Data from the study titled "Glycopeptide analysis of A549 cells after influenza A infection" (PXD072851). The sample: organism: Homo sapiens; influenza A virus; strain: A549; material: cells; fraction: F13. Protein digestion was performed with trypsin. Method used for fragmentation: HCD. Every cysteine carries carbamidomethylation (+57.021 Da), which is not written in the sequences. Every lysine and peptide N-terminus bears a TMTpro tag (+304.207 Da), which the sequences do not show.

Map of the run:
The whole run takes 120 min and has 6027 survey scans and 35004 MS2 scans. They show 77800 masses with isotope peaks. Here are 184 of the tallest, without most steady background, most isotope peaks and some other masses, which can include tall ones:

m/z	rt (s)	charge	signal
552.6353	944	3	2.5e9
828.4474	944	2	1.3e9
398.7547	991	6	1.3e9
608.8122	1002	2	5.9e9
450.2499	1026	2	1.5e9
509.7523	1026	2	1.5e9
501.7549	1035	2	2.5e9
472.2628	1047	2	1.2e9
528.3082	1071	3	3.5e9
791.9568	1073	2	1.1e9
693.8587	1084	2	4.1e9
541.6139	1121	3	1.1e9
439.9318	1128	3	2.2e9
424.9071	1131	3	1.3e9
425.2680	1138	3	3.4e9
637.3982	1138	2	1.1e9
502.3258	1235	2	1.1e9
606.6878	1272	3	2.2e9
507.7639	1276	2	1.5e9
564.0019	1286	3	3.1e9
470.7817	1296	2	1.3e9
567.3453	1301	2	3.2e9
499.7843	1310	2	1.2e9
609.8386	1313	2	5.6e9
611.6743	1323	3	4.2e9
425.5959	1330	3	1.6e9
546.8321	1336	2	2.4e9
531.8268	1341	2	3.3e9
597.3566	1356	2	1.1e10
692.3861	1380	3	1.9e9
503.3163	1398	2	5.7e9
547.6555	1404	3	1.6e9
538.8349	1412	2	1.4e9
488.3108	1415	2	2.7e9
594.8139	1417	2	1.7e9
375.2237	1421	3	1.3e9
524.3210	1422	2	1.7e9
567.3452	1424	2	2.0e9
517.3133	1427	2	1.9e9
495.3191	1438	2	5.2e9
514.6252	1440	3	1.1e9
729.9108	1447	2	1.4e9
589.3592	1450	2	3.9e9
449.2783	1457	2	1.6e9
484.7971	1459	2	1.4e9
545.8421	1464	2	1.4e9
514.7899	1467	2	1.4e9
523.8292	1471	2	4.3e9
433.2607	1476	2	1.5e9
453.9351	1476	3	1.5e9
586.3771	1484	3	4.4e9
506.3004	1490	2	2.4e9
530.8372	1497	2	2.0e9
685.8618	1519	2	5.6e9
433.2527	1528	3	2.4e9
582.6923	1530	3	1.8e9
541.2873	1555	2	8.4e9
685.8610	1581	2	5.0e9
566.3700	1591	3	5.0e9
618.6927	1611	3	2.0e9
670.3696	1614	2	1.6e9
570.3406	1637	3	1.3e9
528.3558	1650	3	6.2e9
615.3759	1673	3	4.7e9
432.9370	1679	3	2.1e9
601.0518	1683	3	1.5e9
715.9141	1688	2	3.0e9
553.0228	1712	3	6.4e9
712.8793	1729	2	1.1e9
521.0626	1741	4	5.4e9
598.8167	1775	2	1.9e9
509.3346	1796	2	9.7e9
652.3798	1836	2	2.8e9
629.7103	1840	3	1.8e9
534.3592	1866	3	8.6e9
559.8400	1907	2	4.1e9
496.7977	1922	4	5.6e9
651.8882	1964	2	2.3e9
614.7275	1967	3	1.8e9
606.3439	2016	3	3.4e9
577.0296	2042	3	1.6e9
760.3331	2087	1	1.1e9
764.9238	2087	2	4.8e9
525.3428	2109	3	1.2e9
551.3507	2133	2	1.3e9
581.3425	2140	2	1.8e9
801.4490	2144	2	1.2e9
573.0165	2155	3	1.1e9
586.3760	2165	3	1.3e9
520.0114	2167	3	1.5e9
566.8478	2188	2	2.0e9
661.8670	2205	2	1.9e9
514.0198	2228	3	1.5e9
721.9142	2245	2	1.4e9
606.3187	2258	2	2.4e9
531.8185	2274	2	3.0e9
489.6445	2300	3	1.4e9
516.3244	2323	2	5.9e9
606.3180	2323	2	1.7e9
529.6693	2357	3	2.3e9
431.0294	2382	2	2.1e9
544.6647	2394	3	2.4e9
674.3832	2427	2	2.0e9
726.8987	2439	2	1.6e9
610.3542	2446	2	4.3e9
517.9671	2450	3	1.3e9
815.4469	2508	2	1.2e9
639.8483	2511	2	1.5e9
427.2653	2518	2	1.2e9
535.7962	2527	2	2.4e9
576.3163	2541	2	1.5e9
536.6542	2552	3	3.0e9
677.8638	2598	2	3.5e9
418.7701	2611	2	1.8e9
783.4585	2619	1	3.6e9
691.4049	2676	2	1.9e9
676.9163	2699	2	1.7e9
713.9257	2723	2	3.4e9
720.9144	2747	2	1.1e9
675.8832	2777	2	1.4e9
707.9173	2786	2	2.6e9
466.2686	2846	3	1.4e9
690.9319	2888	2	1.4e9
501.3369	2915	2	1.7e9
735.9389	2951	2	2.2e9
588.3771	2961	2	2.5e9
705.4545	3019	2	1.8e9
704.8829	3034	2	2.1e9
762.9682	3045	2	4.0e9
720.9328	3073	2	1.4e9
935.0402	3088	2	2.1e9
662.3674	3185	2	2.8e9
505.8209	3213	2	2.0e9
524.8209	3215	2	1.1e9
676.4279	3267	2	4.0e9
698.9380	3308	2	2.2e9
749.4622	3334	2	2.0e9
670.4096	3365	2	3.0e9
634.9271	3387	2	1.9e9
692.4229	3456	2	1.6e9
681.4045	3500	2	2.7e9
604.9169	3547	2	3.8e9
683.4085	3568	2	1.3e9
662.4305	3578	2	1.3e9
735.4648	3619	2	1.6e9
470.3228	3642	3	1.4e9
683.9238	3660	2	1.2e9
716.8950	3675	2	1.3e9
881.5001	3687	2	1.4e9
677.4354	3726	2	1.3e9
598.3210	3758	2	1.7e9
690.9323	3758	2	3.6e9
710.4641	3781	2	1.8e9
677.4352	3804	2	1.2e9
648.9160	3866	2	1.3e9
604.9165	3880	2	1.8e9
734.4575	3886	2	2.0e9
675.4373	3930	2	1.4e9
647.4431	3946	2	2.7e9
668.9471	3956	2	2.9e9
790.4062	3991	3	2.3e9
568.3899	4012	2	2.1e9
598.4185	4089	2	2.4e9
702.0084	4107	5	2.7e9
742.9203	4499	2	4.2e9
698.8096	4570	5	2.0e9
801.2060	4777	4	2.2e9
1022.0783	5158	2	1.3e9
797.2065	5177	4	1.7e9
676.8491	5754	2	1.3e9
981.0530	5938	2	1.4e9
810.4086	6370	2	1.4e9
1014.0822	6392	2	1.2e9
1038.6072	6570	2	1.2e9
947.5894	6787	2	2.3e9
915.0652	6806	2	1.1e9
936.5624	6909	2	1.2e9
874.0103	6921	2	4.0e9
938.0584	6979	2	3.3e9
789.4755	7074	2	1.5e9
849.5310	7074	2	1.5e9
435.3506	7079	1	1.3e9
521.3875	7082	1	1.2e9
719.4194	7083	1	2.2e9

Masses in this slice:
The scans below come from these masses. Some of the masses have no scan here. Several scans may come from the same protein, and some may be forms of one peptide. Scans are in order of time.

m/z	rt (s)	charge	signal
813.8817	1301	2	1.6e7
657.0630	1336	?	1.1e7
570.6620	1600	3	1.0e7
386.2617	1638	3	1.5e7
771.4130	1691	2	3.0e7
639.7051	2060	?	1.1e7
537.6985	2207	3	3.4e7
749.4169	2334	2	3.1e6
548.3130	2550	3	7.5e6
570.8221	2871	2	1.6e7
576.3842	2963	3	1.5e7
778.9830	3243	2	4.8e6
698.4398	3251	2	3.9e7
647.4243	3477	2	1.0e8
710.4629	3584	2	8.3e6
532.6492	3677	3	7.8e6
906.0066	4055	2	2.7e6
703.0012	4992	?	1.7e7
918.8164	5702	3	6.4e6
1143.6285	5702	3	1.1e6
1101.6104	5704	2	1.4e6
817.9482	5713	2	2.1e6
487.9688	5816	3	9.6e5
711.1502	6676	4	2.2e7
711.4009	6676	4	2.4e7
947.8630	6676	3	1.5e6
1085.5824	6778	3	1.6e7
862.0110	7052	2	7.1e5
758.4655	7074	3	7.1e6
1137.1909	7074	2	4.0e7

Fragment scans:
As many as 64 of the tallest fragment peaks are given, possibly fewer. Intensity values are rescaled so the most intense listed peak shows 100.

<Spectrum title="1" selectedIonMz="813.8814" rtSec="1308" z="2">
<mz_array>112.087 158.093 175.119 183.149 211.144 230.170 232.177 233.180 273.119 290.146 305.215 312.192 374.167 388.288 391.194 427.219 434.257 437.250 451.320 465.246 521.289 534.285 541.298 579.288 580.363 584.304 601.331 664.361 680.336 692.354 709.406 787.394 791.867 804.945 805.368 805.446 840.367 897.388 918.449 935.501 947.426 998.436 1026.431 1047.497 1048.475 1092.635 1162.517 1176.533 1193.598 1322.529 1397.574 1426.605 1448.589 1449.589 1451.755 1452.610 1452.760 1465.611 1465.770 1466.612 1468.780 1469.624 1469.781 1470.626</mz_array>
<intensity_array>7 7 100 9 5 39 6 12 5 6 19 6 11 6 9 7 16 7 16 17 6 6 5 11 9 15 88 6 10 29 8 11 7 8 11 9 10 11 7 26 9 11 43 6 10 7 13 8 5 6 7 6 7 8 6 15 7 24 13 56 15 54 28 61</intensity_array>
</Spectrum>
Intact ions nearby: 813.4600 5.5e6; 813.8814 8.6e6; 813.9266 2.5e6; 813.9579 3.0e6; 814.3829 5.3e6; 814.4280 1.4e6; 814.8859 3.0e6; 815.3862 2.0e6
Peak annotations:
175.119: y1
290.146: y2
391.194: y3
601.331: y5
787.394: y7
947.426: y8
1048.475: y9
1162.517: y10
465.246: b1
579.288: b2
680.336: b3
840.367: b4
897.388: b5
1026.431: b6
158.093: y1-NH3
273.119: y2-NH3
374.167: y3-NH3
584.304: y5-NH3
437.250: a1
998.436: a6
805.368: precursor-NH3 2+
312.192: int(PIT)
427.219: int(PITD)
112.087: imm R-NH3
305.215: whole tag
Hits:
1) CNTCGEPITDR: almost certain, 99%

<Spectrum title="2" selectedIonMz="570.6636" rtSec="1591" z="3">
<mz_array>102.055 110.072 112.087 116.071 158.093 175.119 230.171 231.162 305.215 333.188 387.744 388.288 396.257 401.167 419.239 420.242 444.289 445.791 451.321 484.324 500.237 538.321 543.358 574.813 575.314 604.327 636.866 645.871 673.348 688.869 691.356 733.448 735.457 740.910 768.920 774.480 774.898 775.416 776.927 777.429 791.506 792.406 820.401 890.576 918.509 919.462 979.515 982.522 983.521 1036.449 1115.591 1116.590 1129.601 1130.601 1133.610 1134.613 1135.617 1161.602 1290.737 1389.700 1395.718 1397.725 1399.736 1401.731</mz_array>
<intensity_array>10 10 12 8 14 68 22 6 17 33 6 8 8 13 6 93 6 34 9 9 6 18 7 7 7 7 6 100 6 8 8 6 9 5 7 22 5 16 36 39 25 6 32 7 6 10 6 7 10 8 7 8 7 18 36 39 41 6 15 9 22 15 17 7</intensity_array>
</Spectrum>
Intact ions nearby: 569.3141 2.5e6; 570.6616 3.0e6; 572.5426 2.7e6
Peak annotations:
175.119: y1
791.506: y4
396.257: y4 2+
890.576: y5
445.791: y5 2+
1290.737: y9
645.871: y9 2+
420.242: b1
604.327: b3
691.356: b4
820.401: b5
919.462: b6
158.093: y1-NH3
774.480: y4-NH3
387.744: y4-NH3 2+
636.866: y9-H2O 2+
673.348: b4-H2O
792.406: a5
401.167: int(PSSE)
500.237: int(PSSEV)
102.055: imm E
112.087: imm R-NH3
305.215: whole tag
Hits:
1) DPSSEVPSKR: almost certain, 99%

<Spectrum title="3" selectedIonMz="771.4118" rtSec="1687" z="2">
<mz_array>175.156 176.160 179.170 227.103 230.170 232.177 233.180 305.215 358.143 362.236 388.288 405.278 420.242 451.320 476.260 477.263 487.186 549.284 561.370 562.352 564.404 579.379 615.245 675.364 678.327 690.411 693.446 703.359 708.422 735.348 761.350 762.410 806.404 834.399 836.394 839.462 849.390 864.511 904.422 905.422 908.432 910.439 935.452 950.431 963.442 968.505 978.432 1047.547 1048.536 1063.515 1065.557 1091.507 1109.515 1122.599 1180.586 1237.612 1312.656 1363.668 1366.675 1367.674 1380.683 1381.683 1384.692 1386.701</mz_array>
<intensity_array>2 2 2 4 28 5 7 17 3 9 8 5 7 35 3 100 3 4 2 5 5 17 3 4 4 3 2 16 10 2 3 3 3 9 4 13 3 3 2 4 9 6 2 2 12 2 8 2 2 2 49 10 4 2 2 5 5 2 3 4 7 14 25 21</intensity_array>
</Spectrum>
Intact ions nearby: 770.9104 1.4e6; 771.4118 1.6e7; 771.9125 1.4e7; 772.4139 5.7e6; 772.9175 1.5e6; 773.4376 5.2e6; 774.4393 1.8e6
Peak annotations:
451.320: y1
579.379: y2
708.422: y3
839.462: y4
968.505: y5
1065.557: y6
1180.586: y7
362.236: b1
477.263: b2
703.359: b4
834.399: b5
963.442: b6
1091.507: b7
561.370: y2-H2O
562.352: y2-NH3
690.411: y3-H2O
1047.547: y6-H2O
1048.536: y6-NH3
675.364: a4
806.404: a5
935.452: a6
762.410: precursor-H2O 2+
227.103: int(PE)
358.143: int(PEM)
487.186: int(PEME)
615.245: int(PEMEQ)
305.215: whole tag
Hits:
1) GDPEMEQK: almost certain, 99%

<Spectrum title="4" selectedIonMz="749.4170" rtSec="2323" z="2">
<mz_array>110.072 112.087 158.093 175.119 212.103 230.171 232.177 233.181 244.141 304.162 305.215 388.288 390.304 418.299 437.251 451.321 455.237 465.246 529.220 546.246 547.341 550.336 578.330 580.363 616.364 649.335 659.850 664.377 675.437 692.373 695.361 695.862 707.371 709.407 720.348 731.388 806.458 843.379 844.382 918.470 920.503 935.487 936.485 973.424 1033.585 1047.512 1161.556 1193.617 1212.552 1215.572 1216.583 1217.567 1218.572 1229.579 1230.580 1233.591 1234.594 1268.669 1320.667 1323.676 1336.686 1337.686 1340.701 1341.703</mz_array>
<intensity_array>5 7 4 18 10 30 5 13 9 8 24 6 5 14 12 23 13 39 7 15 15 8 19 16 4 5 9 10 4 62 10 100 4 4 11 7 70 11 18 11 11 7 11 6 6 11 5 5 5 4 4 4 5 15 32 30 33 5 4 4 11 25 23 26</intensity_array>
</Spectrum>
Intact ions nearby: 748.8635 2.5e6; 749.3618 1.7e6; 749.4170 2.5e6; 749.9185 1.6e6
Peak annotations:
451.321: y1
580.363: y2
709.407: y3
806.458: y4
920.503: y5
1033.585: y6
465.246: b1
578.330: b2
692.373: b3
918.470: b5
1047.512: b6
437.251: a1
550.336: a2
664.377: a3
305.215: whole tag
Hits:
1) CLNPEEK: almost certain, 99%

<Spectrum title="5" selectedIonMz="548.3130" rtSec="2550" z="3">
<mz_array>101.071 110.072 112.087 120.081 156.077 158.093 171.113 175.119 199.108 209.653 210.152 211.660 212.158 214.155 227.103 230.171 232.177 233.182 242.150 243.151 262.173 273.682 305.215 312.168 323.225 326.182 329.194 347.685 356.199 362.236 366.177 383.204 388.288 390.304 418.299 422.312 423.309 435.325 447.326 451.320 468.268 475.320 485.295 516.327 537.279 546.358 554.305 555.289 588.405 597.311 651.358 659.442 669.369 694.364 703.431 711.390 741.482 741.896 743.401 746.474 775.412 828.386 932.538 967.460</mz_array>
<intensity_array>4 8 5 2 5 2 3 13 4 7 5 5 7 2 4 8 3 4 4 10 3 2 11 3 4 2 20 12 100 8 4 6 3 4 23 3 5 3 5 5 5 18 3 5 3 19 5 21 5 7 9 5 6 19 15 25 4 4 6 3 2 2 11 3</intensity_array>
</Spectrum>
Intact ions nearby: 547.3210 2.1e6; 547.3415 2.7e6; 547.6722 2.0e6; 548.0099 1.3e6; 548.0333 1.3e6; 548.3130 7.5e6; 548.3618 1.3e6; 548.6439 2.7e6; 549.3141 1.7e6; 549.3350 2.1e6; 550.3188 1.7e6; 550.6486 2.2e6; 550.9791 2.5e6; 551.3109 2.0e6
Peak annotations:
175.119: y1
329.194: y3
485.295: y4
243.151: y4 2+
711.390: y6
356.199: y6 2+
418.299: b1
546.358: b2
659.442: b3
746.474: b4
932.538: b6
158.093: y1-NH3
312.168: y3-NH3
468.268: y4-NH3
597.311: y5-NH3
694.364: y6-NH3
347.685: y6-NH3 2+
967.460: y9-NH3
390.304: a1
199.108: int(PE-CO)
214.155: int(QL-CO)
227.103: int(PE)
242.150: int(QL)
383.204: int(PER)
537.279: int(PERPG)
101.071: imm Q
112.087: imm R-NH3
305.215: whole tag
Hits:
1) LQLSADPERPGR: almost certain, 99%

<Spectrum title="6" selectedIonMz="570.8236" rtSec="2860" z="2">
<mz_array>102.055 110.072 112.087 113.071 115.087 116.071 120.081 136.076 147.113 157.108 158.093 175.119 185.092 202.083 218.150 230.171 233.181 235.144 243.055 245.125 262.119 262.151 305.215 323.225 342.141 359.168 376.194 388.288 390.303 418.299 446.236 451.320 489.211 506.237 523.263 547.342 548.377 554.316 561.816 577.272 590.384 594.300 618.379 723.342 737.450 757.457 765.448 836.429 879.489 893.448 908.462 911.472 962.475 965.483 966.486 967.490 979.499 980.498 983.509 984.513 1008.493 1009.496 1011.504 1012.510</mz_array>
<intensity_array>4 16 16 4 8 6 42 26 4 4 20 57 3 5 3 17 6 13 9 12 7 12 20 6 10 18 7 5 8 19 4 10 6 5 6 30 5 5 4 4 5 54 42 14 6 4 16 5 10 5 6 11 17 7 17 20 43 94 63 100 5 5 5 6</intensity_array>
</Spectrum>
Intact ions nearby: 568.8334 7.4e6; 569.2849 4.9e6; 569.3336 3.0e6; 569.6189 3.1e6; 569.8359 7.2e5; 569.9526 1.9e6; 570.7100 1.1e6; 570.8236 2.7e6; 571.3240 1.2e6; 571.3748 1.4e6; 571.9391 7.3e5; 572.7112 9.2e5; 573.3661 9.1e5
Peak annotations:
175.119: y1
262.151: y2
376.194: y3
523.263: y4
594.300: y5
723.342: y6
418.299: b1
547.342: b2
618.379: b3
765.448: b4
879.489: b5
157.108: y1-H2O
158.093: y1-NH3
245.125: y2-NH3
359.168: y3-NH3
506.237: y4-NH3
577.272: y5-NH3
390.303: a1
590.384: a3
737.450: a4
561.816: precursor-H2O 2+
102.055: imm E
112.087: imm R-NH3
120.081: imm F
305.215: whole tag
Hits:
1) LEAFNSR: highly likely, 85%
2) IEAFNSR: less likely, 15%

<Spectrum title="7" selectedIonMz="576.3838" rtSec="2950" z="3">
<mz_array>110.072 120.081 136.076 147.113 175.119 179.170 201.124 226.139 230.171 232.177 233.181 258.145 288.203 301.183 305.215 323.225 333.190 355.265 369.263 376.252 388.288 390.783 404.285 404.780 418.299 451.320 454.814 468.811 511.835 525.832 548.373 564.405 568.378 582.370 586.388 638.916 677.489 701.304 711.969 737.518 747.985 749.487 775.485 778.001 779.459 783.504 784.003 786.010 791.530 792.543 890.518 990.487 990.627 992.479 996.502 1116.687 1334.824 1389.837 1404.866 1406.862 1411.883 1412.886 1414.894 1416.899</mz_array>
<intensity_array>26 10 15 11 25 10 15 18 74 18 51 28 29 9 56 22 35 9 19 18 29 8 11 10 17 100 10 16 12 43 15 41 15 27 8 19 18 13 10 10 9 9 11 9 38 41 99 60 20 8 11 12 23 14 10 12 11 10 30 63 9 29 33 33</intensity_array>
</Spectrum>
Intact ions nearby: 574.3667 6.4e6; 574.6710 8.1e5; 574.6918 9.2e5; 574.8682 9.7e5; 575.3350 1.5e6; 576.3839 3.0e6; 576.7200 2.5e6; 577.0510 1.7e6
Peak annotations:
451.320: y1
564.405: y2
677.489: y3
791.530: y4
990.627: y6
737.518: b1
369.263: b1 2+
404.780: b2 2+
468.811: b3 2+
525.832: b4 2+
582.370: b5 2+
638.916: b6 2+
305.215: whole tag
Hits:
1) KAQNLLK: almost certain, 99%

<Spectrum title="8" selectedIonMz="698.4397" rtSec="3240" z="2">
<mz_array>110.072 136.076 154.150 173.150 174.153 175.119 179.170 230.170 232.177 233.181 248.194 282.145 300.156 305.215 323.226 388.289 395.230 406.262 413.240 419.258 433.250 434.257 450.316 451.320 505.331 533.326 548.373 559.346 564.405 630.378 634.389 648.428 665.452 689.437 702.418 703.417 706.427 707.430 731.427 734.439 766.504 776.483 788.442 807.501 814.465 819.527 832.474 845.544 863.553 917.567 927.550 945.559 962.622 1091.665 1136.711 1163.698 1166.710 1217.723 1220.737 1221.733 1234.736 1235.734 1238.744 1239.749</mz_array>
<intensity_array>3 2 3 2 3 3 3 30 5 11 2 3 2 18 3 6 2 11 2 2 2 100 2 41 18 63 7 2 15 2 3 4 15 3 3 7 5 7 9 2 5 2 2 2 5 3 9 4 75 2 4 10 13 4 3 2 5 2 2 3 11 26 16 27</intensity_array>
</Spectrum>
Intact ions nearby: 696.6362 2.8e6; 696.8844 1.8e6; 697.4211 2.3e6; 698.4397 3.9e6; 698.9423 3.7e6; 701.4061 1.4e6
Peak annotations:
451.320: y1
564.405: y2
665.452: y3
766.504: y4
863.553: y5
962.622: y6
434.257: b1
533.326: b2
630.378: b3
731.427: b4
832.474: b5
945.559: b6
648.428: y3-NH3
845.544: y5-H2O
814.465: b5-H2O
927.550: b6-H2O
406.262: a1
505.331: a2
917.567: a6
689.437: precursor-H2O 2+
282.145: int(PTT-H2O)
300.156: int(PTT)
413.240: int(PTTL)
305.215: whole tag
Hits:
1) EVPTTLK: almost certain, 99%

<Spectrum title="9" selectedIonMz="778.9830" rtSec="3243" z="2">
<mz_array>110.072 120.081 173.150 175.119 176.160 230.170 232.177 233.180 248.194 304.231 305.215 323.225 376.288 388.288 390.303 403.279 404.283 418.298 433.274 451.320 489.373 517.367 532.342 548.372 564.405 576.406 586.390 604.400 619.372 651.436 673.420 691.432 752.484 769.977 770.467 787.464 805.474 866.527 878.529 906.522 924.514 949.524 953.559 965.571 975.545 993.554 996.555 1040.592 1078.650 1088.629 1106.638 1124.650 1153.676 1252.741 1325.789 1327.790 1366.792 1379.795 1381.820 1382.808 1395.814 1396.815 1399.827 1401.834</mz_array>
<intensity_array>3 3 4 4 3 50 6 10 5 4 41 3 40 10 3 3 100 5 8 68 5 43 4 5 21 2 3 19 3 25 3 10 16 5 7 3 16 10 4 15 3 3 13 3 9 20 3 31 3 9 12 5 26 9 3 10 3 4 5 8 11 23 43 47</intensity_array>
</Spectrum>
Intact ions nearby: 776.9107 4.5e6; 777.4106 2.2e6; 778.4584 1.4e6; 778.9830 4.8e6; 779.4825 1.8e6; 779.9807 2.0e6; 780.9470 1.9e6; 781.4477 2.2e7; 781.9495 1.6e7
Peak annotations:
451.320: y1
564.405: y2
651.436: y3
752.484: y4
866.527: y5
953.559: y6
1040.592: y7
1153.676: y8
404.283: b1
517.367: b2
604.400: b3
691.432: b4
805.474: b5
906.522: b6
993.554: b7
1106.638: b8
586.390: b3-H2O
673.420: b4-H2O
787.464: b5-H2O
975.545: b7-H2O
1088.629: b8-H2O
376.288: a1
489.373: a2
576.406: a3
878.529: a6
1078.650: a8
769.977: precursor-H2O 2+
770.467: precursor-NH3 2+
305.215: whole tag
Hits:
1) VISSNTSLK: almost certain, 99%

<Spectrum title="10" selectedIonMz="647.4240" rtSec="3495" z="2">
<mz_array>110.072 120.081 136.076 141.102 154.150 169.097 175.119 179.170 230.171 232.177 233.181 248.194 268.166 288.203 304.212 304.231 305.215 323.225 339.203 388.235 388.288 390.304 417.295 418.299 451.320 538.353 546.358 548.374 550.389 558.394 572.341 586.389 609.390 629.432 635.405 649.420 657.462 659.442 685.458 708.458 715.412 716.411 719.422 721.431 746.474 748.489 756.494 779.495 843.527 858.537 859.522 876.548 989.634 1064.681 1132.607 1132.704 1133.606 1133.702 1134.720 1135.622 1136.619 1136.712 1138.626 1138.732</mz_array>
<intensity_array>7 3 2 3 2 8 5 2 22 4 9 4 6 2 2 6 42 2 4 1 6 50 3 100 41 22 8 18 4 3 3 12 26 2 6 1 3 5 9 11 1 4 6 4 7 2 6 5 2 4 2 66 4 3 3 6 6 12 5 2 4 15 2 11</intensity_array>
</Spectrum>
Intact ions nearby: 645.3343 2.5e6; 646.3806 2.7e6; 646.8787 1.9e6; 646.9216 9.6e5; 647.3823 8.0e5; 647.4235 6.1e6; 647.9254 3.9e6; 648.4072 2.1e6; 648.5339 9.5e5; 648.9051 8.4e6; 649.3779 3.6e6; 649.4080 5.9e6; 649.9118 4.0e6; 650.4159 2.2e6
Peak annotations:
451.320: y1
538.353: y2
609.390: y3
708.458: y4
779.495: y5
876.548: y6
418.299: b1
586.389: b3
685.458: b4
756.494: b5
843.527: b6
858.537: y6-H2O
859.522: y6-NH3
390.304: a1
558.394: a3
657.462: a4
141.102: int(PA-CO)
169.097: int(PA)
268.166: int(PAV)
339.203: int(PAVA)
305.215: whole tag
Hits:
1) LPAVASK: almost certain, 99%

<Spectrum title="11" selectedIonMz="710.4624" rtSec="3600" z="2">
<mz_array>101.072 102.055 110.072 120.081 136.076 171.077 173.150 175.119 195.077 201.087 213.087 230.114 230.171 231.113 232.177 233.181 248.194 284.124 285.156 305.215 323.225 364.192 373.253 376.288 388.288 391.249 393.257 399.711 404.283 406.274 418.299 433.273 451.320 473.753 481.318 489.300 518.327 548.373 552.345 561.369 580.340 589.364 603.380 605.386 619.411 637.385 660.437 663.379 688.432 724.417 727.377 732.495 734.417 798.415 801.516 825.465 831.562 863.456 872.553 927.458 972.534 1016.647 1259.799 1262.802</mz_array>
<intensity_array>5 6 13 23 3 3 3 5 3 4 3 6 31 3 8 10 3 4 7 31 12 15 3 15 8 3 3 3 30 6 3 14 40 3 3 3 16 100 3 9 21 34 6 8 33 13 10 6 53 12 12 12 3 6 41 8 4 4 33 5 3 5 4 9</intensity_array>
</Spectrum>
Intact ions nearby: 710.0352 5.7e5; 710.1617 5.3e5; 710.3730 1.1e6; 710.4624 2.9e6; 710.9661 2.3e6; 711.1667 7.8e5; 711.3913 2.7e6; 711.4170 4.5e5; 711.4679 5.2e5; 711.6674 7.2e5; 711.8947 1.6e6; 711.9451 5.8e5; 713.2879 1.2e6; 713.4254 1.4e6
Peak annotations:
451.320: y1
548.373: y2
619.411: y3
732.495: y4
831.562: y5
1016.647: y7
404.283: b1
518.327: b2
589.364: b3
688.432: b4
801.516: b5
872.553: b6
376.288: a1
561.369: a3
660.437: a4
285.156: int(NAV)
305.215: whole tag
Hits:
1) VNAVIAPK: almost certain, 99%

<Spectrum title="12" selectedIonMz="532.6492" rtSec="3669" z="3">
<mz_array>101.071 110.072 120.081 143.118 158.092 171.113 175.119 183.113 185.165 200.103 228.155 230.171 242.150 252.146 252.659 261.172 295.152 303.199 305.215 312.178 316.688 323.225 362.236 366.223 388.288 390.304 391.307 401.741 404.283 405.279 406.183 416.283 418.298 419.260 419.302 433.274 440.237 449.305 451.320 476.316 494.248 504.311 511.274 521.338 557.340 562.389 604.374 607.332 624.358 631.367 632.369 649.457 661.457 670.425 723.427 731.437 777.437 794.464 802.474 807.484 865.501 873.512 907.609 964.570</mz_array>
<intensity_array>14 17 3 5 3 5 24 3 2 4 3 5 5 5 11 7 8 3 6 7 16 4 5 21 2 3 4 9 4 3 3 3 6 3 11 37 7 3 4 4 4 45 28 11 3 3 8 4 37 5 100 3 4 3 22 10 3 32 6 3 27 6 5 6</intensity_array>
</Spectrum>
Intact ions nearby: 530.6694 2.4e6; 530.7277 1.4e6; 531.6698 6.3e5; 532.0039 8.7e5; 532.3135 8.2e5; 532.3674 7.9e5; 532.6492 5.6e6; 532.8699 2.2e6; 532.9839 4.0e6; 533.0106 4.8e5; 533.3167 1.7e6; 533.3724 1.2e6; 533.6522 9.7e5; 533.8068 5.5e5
Peak annotations:
175.119: y1
312.178: y2
440.237: y3
511.274: y4
624.358: y5
723.427: y6
794.464: y7
865.501: y8
964.570: y9
362.236: b1
433.274: b2
504.311: b3
632.369: b4
731.437: b5
802.474: b6
873.512: b7
158.092: y1-NH3
295.152: y2-NH3
494.248: y4-NH3
607.332: y5-NH3
777.437: y7-NH3
405.279: a2
476.316: a3
604.374: a4
143.118: int(VA-CO)
171.113: int(VA)
200.103: int(AQ)
242.150: int(VAA)
101.071: imm Q
110.072: imm H
305.215: whole tag
Hits:
1) GAAQVAAVLAQHR: almost certain, 99%

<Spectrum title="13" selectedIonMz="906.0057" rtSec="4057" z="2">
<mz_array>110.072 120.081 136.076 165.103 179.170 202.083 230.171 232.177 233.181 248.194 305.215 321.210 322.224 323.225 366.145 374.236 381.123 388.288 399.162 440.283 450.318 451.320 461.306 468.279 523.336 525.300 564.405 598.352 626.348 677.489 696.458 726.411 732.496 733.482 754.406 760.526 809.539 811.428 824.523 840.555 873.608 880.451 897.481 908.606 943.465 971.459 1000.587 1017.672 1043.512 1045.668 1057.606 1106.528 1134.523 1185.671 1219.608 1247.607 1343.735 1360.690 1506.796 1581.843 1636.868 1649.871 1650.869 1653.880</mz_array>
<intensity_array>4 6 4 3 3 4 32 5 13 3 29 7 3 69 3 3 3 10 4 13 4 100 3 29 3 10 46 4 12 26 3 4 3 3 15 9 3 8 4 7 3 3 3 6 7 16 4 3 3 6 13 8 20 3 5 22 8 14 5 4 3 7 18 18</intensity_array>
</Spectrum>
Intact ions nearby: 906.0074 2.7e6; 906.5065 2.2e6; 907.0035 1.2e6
Peak annotations:
451.320: y1
564.405: y2
677.489: y3
840.555: y4
1000.587: y5
1057.606: y6
1185.671: y7
1343.735: y9
468.279: b1
525.300: b2
626.348: b3
754.406: b4
811.428: b5
971.459: b6
1134.523: b7
1247.607: b8
1360.690: b9
440.283: a1
598.352: a3
726.411: a4
943.465: a6
1106.528: a7
1219.608: a8
381.123: int(GCY)
136.076: imm Y
305.215: whole tag
Hits:
1) YGTQGCYLLK: almost certain, 99%

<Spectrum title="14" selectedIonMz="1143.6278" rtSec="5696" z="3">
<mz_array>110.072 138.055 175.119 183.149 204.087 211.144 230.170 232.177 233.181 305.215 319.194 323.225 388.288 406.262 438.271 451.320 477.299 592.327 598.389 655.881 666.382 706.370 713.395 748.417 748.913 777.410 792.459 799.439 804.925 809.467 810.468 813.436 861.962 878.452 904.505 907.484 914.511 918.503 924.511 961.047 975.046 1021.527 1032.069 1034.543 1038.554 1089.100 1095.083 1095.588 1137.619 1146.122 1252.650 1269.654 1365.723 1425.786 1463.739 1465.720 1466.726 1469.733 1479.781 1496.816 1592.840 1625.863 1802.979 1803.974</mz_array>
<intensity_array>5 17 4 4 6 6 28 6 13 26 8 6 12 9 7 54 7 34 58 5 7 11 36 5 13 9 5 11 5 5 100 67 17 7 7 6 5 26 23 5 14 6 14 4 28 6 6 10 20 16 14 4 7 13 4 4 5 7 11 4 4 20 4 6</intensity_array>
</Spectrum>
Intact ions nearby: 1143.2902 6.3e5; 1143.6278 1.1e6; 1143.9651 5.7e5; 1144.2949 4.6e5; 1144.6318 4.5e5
Peak annotations:
451.320: y1
598.389: y2
810.468: y4
924.511: y5
1038.554: y6
1137.619: y7
1252.650: y8
1365.723: y9
1479.781: y10
406.262: b1
477.299: b2
592.327: b3
706.370: b4
777.410: b5
878.452: b6
655.881: b7 2+
1425.786: b8
713.395: b8 2+
1496.816: b9
748.913: b9 2+
1625.863: b10
813.436: b10 2+
861.962: b11 2+
918.503: b12 2+
975.046: b13 2+
1032.069: b14 2+
1146.122: b16 2+
792.459: y4-H2O
907.484: y5-NH3
1021.527: y6-NH3
804.925: b10-NH3 2+
183.149: int(PL-CO)
211.144: int(PL)
438.271: int(PLIN)
666.382: int(PLINLD)
748.417: int(KN[Deamidated]AE)
305.215: whole tag
Hits:
1) TADNATKN[Deamidated]AEPLINLDVNNPDFK selected as M+1: highly likely, 90%

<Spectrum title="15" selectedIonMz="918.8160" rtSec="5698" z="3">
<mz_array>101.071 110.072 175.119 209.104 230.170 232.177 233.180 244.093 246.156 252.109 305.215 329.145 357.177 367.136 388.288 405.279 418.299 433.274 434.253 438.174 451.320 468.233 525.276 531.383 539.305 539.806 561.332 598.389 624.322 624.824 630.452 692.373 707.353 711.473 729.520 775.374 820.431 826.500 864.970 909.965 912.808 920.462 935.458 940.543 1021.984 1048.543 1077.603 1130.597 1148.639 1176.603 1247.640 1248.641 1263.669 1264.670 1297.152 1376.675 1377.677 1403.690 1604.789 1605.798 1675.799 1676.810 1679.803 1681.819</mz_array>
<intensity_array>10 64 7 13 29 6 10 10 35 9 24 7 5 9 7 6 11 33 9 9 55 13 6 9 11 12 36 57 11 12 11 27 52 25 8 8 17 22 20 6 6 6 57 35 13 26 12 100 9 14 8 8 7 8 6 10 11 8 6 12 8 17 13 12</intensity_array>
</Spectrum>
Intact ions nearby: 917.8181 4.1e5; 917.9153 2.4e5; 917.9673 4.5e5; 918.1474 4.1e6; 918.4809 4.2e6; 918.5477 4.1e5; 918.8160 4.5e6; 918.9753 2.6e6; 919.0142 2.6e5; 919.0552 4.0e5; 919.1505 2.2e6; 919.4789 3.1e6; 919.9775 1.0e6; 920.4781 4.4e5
Peak annotations:
451.320: y1
598.389: y2
711.473: y3
826.500: y4
940.543: y5
1077.603: y6
539.305: y6 2+
1148.639: y7
1263.669: y8
433.274: b1
561.332: b2
692.373: b3
820.431: b4
935.458: b5
1048.543: b6
1176.603: b7
1247.640: b8
1376.675: b9
1604.789: b11
405.279: a1
209.104: int(AH)
244.093: int(QD)
252.109: int(HN)
329.145: int(QAE)
357.177: int(QDI)
367.136: int(HND)
438.174: int(DAHN)
101.071: imm Q
110.072: imm H
305.215: whole tag
539.806: y6 2+ M+1
1248.641: b8 M+1
1264.670: y8 M+1
1377.677: b9 M+1
1605.798: b11 M+1
Hits:
1) QQMQDIQAEIDAHNDIFK selected as M+2: almost certain, 99%

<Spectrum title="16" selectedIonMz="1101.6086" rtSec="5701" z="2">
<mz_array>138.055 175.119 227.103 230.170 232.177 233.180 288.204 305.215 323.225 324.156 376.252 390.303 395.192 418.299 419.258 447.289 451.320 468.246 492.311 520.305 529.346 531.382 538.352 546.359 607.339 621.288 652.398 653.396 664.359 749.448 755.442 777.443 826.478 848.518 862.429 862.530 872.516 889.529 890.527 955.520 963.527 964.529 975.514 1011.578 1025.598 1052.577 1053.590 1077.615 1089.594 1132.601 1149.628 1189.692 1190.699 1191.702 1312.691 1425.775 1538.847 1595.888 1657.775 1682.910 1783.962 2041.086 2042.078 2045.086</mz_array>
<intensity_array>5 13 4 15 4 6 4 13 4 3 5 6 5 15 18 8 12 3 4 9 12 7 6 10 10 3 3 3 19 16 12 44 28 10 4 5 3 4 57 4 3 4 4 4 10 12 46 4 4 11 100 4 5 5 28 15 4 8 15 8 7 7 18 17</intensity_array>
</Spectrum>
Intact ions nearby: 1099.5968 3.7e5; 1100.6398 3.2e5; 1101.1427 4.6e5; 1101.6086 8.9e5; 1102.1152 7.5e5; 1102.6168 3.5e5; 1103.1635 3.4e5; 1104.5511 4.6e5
Peak annotations:
175.119: y1
288.204: y2
529.346: y4
755.442: y6
826.478: y7
955.520: y8
1052.577: y9
1149.628: y10
1312.691: y11
1425.775: y12
1538.847: y13
1595.888: y14
1682.910: y15
1783.962: y16
419.258: b1
520.305: b2
607.339: b3
664.359: b4
777.443: b5
890.527: b6
1053.590: b7
1132.601: y10-NH3
872.516: b6-H2O
492.311: a2
749.448: a5
862.530: a6
1025.598: a7
227.103: int(PE)
324.156: int(PPE)
395.192: int(PPEA)
468.246: int(PELQ)
621.288: int(PPEAPE)
305.215: whole tag
Hits:
1) NTSGLLYPPEAPELQIR: almost certain, 99%

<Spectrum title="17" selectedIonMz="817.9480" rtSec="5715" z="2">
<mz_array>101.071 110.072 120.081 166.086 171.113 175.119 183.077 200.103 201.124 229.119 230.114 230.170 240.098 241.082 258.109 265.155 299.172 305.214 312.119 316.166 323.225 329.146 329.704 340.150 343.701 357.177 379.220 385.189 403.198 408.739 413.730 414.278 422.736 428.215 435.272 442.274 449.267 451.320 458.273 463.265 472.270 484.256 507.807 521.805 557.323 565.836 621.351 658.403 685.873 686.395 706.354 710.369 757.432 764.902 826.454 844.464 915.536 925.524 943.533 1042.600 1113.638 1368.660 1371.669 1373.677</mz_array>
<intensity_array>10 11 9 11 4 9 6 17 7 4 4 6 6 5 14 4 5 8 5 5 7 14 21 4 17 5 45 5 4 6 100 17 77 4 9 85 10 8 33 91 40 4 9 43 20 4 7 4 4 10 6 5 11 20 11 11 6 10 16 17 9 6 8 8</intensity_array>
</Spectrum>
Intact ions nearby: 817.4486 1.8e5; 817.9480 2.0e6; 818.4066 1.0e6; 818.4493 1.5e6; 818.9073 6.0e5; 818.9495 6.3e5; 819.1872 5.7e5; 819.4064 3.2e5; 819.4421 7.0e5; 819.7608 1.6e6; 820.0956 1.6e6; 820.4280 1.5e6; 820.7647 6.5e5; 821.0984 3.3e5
Peak annotations:
166.086: y1
265.155: y2
442.274: b1
686.395: b3
757.432: b4
844.464: b5
943.533: b6
472.270: b6 2+
1042.600: b7
521.805: b7 2+
1113.638: b8
557.323: b8 2+
621.351: b9 2+
685.873: b10 2+
826.454: b5-H2O
925.524: b6-H2O
463.265: b6-H2O 2+
414.278: a1
658.403: a3
915.536: a6
171.113: int(VA)
200.103: int(AQ)
201.124: int(EV-CO)
229.119: int(EV)
230.114: int(QE-CO)
240.098: int(QE-H2O)
258.109: int(QE)
299.172: int(VAQ)
316.166: int(PFA)
329.146: int(AQE)
357.177: int(QEV)
403.198: int(PFAS)
428.215: int(VAQE)
101.071: imm Q
110.072: imm H
120.081: imm F
305.214: whole tag
Hits:
1) HPFASVVAQEVF: almost certain, 99%

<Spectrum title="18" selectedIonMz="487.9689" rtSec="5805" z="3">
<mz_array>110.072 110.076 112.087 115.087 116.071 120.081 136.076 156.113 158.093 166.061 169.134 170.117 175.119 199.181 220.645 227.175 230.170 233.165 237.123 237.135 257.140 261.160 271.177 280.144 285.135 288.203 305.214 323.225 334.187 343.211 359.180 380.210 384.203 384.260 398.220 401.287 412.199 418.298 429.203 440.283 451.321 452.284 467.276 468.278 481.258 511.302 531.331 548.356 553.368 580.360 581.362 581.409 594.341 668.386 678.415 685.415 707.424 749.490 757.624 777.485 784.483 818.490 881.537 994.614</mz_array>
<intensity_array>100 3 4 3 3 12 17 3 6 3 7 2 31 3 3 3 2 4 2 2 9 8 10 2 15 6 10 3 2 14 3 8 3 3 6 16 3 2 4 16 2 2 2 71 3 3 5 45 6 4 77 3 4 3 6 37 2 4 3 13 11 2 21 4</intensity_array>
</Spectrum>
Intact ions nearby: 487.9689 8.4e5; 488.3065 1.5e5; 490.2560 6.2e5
Peak annotations:
175.119: y1
288.203: y2
401.287: y3
548.356: y4
685.415: y5
343.211: y5 2+
784.483: y6
881.537: y7
994.614: y8
468.278: b1
581.362: b2
678.415: b3
777.485: b4
158.093: y1-NH3
271.177: y2-NH3
384.260: y3-NH3
531.331: y4-NH3
668.386: y5-NH3
440.283: a1
553.368: a2
749.490: a4
199.181: int(LI-CO)
227.175: int(LI)
233.165: int(FL-CO)
237.135: int(VH)
257.140: int(HF-CO)
261.160: int(FL)
285.135: int(HF)
334.187: int(PVH)
384.203: int(VHF)
398.220: int(HFL)
481.258: int(PVHF)
511.302: int(HFLI)
594.341: int(PVHFL)
707.424: int(PVHFLI)
110.072: imm H
112.087: imm R-NH3
120.081: imm F
136.076: imm Y
305.214: whole tag
Hits:
1) YLPVHFLIR: almost certain, 99%

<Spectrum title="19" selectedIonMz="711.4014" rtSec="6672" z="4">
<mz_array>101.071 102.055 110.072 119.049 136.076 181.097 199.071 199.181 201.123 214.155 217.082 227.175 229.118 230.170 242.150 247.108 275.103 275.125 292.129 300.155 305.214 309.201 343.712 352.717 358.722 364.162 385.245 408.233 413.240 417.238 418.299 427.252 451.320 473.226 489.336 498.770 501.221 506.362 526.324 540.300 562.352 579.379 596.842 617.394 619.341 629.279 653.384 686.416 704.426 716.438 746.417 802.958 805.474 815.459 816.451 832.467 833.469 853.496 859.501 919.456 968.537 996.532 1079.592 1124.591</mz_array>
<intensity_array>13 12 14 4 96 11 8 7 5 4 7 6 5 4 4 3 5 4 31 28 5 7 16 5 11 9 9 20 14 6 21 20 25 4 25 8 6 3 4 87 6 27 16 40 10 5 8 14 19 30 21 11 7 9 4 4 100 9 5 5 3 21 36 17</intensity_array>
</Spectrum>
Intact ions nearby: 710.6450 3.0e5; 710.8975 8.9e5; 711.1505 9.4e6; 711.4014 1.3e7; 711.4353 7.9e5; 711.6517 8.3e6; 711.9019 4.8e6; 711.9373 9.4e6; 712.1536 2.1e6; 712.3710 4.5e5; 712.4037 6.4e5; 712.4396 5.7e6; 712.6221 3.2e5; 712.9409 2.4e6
Peak annotations:
451.320: y1
579.379: y2
716.438: y3
358.722: y3 2+
853.496: y4
427.252: y4 2+
1079.592: y6
540.300: y6 2+
596.842: y7 2+
653.384: y8 2+
746.417: y10 2+
802.958: y11 2+
859.501: y12 2+
418.299: b1
489.336: b2
617.394: b3
704.426: b4
833.469: b5
996.532: b6
1124.591: b7
562.352: y2-NH3
686.416: b4-H2O
815.459: b5-H2O
805.474: a5
968.537: a6
199.071: int(SE-H2O)
199.181: int(LL-CO)
201.123: int(DI-CO)
214.155: int(QL-CO)
217.082: int(SE)
227.175: int(LL)
229.118: int(DI)
242.150: int(QL)
275.125: int(HH)
292.129: int(YQ)
300.155: int(LAD)
364.162: int(PEH)
413.240: int(LLAD)
501.221: int(PEHH)
629.279: int(PEHHQ)
101.071: imm Q
102.055: imm E
110.072: imm H
136.076: imm Y
305.214: whole tag
Hits:
1) LAQSEYQLLADIIPEHHQK selected as M+1: almost certain, 99%

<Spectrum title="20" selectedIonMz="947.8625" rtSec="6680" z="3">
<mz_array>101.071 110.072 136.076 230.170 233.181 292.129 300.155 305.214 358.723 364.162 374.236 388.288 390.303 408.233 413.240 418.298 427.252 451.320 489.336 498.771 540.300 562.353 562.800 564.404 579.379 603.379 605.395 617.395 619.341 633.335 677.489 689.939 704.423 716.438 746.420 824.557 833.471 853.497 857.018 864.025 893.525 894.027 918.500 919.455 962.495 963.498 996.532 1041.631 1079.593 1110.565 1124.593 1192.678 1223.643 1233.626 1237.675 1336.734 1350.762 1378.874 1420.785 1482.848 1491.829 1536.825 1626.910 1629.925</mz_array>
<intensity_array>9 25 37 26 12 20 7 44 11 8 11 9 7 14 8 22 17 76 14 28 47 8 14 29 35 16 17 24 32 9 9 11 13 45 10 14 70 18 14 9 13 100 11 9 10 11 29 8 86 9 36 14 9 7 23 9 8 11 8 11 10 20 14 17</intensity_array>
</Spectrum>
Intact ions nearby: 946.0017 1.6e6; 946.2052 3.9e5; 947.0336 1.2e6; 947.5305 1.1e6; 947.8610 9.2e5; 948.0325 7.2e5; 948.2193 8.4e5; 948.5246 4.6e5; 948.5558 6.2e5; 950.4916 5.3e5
Peak annotations:
451.320: y1
579.379: y2
716.438: y3
358.723: y3 2+
853.497: y4
427.252: y4 2+
1079.593: y6
540.300: y6 2+
1192.678: y7
1420.785: y9
1491.829: y10
746.420: y10 2+
418.298: b1
489.336: b2
617.395: b3
704.423: b4
833.471: b5
996.532: b6
1124.593: b7
1237.675: b8
1350.762: b9
1536.825: b11
562.353: y2-NH3
390.303: a1
292.129: int(YQ)
300.155: int(LAD)
364.162: int(PEH)
413.240: int(LLAD)
101.071: imm Q
110.072: imm H
136.076: imm Y
305.214: whole tag
Hits:
1) LAQSEYQLLADIIPEHHQK: almost certain, 99%

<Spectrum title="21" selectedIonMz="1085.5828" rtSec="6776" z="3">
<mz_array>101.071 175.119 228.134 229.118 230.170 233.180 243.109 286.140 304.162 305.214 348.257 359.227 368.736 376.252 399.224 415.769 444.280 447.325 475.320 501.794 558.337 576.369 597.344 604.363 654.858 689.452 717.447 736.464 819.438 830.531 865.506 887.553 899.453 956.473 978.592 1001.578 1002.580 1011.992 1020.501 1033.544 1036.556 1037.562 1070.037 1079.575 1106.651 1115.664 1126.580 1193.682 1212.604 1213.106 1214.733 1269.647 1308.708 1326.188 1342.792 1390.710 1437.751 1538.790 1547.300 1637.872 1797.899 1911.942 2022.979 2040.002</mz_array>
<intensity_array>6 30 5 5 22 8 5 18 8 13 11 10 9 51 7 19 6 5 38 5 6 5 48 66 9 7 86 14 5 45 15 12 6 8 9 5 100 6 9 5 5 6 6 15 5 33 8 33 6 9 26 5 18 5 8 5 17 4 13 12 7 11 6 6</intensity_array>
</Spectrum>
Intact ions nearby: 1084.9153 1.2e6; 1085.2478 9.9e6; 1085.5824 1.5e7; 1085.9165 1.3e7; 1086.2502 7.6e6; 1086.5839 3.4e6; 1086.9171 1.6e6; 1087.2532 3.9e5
Peak annotations:
175.119: y1
304.162: y2
736.464: y3
368.736: y3 2+
865.506: y4
978.592: y5
1106.651: y6
1193.682: y7
597.344: y7 2+
1308.708: y8
654.858: y8 2+
1437.751: y9
1637.872: y11
819.438: y11 2+
1797.899: y12
899.453: y12 2+
1911.942: y13
956.473: y13 2+
2040.002: y14
1020.501: y14 2+
1070.037: y15 2+
1126.580: y16 2+
1212.604: y18 2+
376.252: b1
475.320: b2
604.363: b3
717.447: b4
830.531: b5
887.553: b6
1002.580: b7
1115.664: b8
1214.733: b9
1342.792: b10
2022.979: y14-NH3
1011.992: y14-NH3 2+
348.257: a1
447.325: a2
576.369: a3
689.452: a4
1079.575: precursor-NH3 3+
228.134: int(VQ)
229.118: int(VE)
243.109: int(QN)
286.140: int(LGD)
399.224: int(LLGD)
101.071: imm Q
305.214: whole tag
1213.106: y18 2+ M+1
Hits:
1) AVELLGDIVQNCSLEDSQIEKER selected as M+1: almost certain, 99%

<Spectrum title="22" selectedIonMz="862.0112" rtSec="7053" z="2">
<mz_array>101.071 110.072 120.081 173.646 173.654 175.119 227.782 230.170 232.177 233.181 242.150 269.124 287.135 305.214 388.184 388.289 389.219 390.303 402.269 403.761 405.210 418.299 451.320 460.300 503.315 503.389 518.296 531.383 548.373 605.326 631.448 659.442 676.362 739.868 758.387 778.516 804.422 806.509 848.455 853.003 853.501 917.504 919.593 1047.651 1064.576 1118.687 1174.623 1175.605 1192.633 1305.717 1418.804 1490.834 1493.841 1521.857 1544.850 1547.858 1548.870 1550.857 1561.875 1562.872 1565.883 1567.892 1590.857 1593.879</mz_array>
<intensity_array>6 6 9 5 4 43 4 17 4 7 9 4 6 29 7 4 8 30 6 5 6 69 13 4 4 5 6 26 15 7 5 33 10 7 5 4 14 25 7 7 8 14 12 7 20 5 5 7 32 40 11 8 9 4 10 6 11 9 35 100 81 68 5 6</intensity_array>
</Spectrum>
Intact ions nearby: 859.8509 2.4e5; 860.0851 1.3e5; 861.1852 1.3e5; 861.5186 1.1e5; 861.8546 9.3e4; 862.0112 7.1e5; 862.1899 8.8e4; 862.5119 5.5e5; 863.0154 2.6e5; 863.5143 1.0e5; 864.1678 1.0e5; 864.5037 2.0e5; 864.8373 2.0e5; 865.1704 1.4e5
Peak annotations:
175.119: y1
405.210: y3
518.296: y4
605.326: y5
676.362: y6
804.422: y7
917.504: y8
1064.576: y9
1192.633: y10
1305.717: y11
418.299: b1
531.383: b2
659.442: b3
806.509: b4
919.593: b5
1047.651: b6
1118.687: b7
287.135: y2-NH3
388.184: y3-NH3
1174.623: y10-H2O
1175.605: y10-NH3
390.303: a1
503.389: a2
631.448: a3
778.516: a4
853.003: precursor-H2O 2+
853.501: precursor-NH3 2+
242.150: int(IQ)
389.219: int(IQF)
101.071: imm Q
120.081: imm F
305.214: whole tag
Hits:
1) LIQFLQASITER: almost certain, 99%

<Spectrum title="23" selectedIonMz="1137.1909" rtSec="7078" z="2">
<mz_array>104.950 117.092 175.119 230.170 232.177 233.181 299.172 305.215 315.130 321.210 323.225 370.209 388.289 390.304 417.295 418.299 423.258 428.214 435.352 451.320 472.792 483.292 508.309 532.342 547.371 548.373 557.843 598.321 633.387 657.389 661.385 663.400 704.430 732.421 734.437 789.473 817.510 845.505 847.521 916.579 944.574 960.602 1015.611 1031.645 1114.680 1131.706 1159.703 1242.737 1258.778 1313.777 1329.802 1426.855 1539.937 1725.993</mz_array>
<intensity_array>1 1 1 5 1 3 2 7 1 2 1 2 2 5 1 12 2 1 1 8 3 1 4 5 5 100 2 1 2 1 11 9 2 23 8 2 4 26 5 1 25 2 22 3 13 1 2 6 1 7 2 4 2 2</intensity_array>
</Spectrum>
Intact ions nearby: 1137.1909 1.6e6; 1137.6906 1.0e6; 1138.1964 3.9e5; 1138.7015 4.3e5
Peak annotations:
451.320: y1
548.373: y2
663.400: y3
734.437: y4
847.521: y5
960.602: y6
1031.645: y7
1159.703: y8
1258.778: y9
1329.802: y10
418.299: b1
532.342: b2
661.385: b3
732.421: b4
845.505: b5
944.574: b6
1015.611: b7
1114.680: b8
1242.737: b9
1313.777: b10
1426.855: b11
1539.937: b12
1725.993: b14
390.304: a1
633.387: a3
704.430: a4
817.510: a5
916.579: a6
299.172: int(AVQ)
315.130: int(NEA)
370.209: int(AVQA)
428.214: int(NEAI)
305.215: whole tag
Hits:
1) INEAIVAVQAIIADPK: almost certain, 99%

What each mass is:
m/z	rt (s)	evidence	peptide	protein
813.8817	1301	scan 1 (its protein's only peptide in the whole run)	CNTCGEPITDR	ZYX (rests on one peptide)
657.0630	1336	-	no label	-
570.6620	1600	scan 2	DPSSEVPSKR	SMC5
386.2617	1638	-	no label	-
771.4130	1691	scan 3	GDPEMEQK	PFAS
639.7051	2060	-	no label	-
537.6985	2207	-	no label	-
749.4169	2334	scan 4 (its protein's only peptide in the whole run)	CLNPEEK	THUMPD2 (rests on one peptide)
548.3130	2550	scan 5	LQLSADPERPGR	SHARPIN
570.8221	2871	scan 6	LEAFNSR	UTRN (or a close relative)
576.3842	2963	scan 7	KAQNLLK	EXOC7
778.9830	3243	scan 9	VISSNTSLK	SMC5
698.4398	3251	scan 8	EVPTTLK	UTRN
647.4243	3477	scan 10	LPAVASK	PFAS
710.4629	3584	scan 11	VNAVIAPK	SMC5
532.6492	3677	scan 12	GAAQVAAVLAQHR	SHARPIN
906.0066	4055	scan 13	YGTQGCYLLK	TRAPPC8
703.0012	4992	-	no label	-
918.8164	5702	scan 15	QQMQDIQAEIDAHNDIFK selected as M+2	UTRN
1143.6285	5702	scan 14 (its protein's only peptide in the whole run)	TADNATKN[Deamidated]AEPLINLDVNNPDFK selected as M+1	RTRAF (rests on one peptide)
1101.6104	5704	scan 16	NTSGLLYPPEAPELQIR	TRAPPC8
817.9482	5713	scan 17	HPFASVVAQEVF	ERMP1
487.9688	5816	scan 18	YLPVHFLIR	ERMP1
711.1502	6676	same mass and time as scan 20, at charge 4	LAQSEYQLLADIIPEHHQK	EXOC7
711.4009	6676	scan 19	LAQSEYQLLADIIPEHHQK selected as M+1	EXOC7
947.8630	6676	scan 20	LAQSEYQLLADIIPEHHQK	EXOC7
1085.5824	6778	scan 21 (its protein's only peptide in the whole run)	AVELLGDIVQNCSLEDSQIEKER selected as M+1	UQCRC1 (rests on one peptide)
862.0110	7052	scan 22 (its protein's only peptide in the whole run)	LIQFLQASITER	PLCXD3 (rests on one peptide)
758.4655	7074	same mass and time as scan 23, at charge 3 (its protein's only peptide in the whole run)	INEAIVAVQAIIADPK	RTRAF (rests on one peptide)
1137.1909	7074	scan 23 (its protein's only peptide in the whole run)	INEAIVAVQAIIADPK	RTRAF (rests on one peptide)

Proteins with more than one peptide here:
- Scans 2, 9 and 11: 3 peptides of Structural maintenance of chromosomes protein 5 (SMC5, Q8IY18). These scans cover residues 23-32, 535-542 and 630-638 of its 1101 residues.
- Scans 3 and 10: 2 peptides of Phosphoribosylformylglycinamidine synthase (PFAS, O15067). These scans cover residues 487-494 and 671-677 of its 1338 residues.
- Scans 5 and 12: 2 peptides of Sharpin (SHARPIN, Q9H0F6). These scans cover residues 44-55 and 190-202 of its 387 residues.
- Scans 6, 8 and 15: 3 peptides of Utrophin (UTRN, P46939). These scans cover residues 1311-1317, 2177-2183 and 2490-2507 of its 3433 residues. 1 of the peptides could also come from a close relative.
- Scans 7, 19 and 20: 2 peptides of Exocyst complex component 7 (EXOC7, Q9UPT5). These scans cover residues 274-280 and 374-392 of its 735 residues.
- Scans 13 and 16: 2 peptides of Trafficking protein particle complex subunit 8 (TRAPPC8, Q9Y2L5). These scans cover residues 218-227 and 408-424 of its 1435 residues.
- Scans 14 and 23: 2 peptides of RNA transcription, translation and transport factor protein (RTRAF, Q9Y224). These scans cover residues 109-131 and 219-234 of its 244 residues.
- Scans 17 and 18: 2 peptides of Endoplasmic reticulum metallopeptidase 1 (ERMP1, Q7Z2K6). These scans cover residues 308-319 and 749-757 of its 904 residues.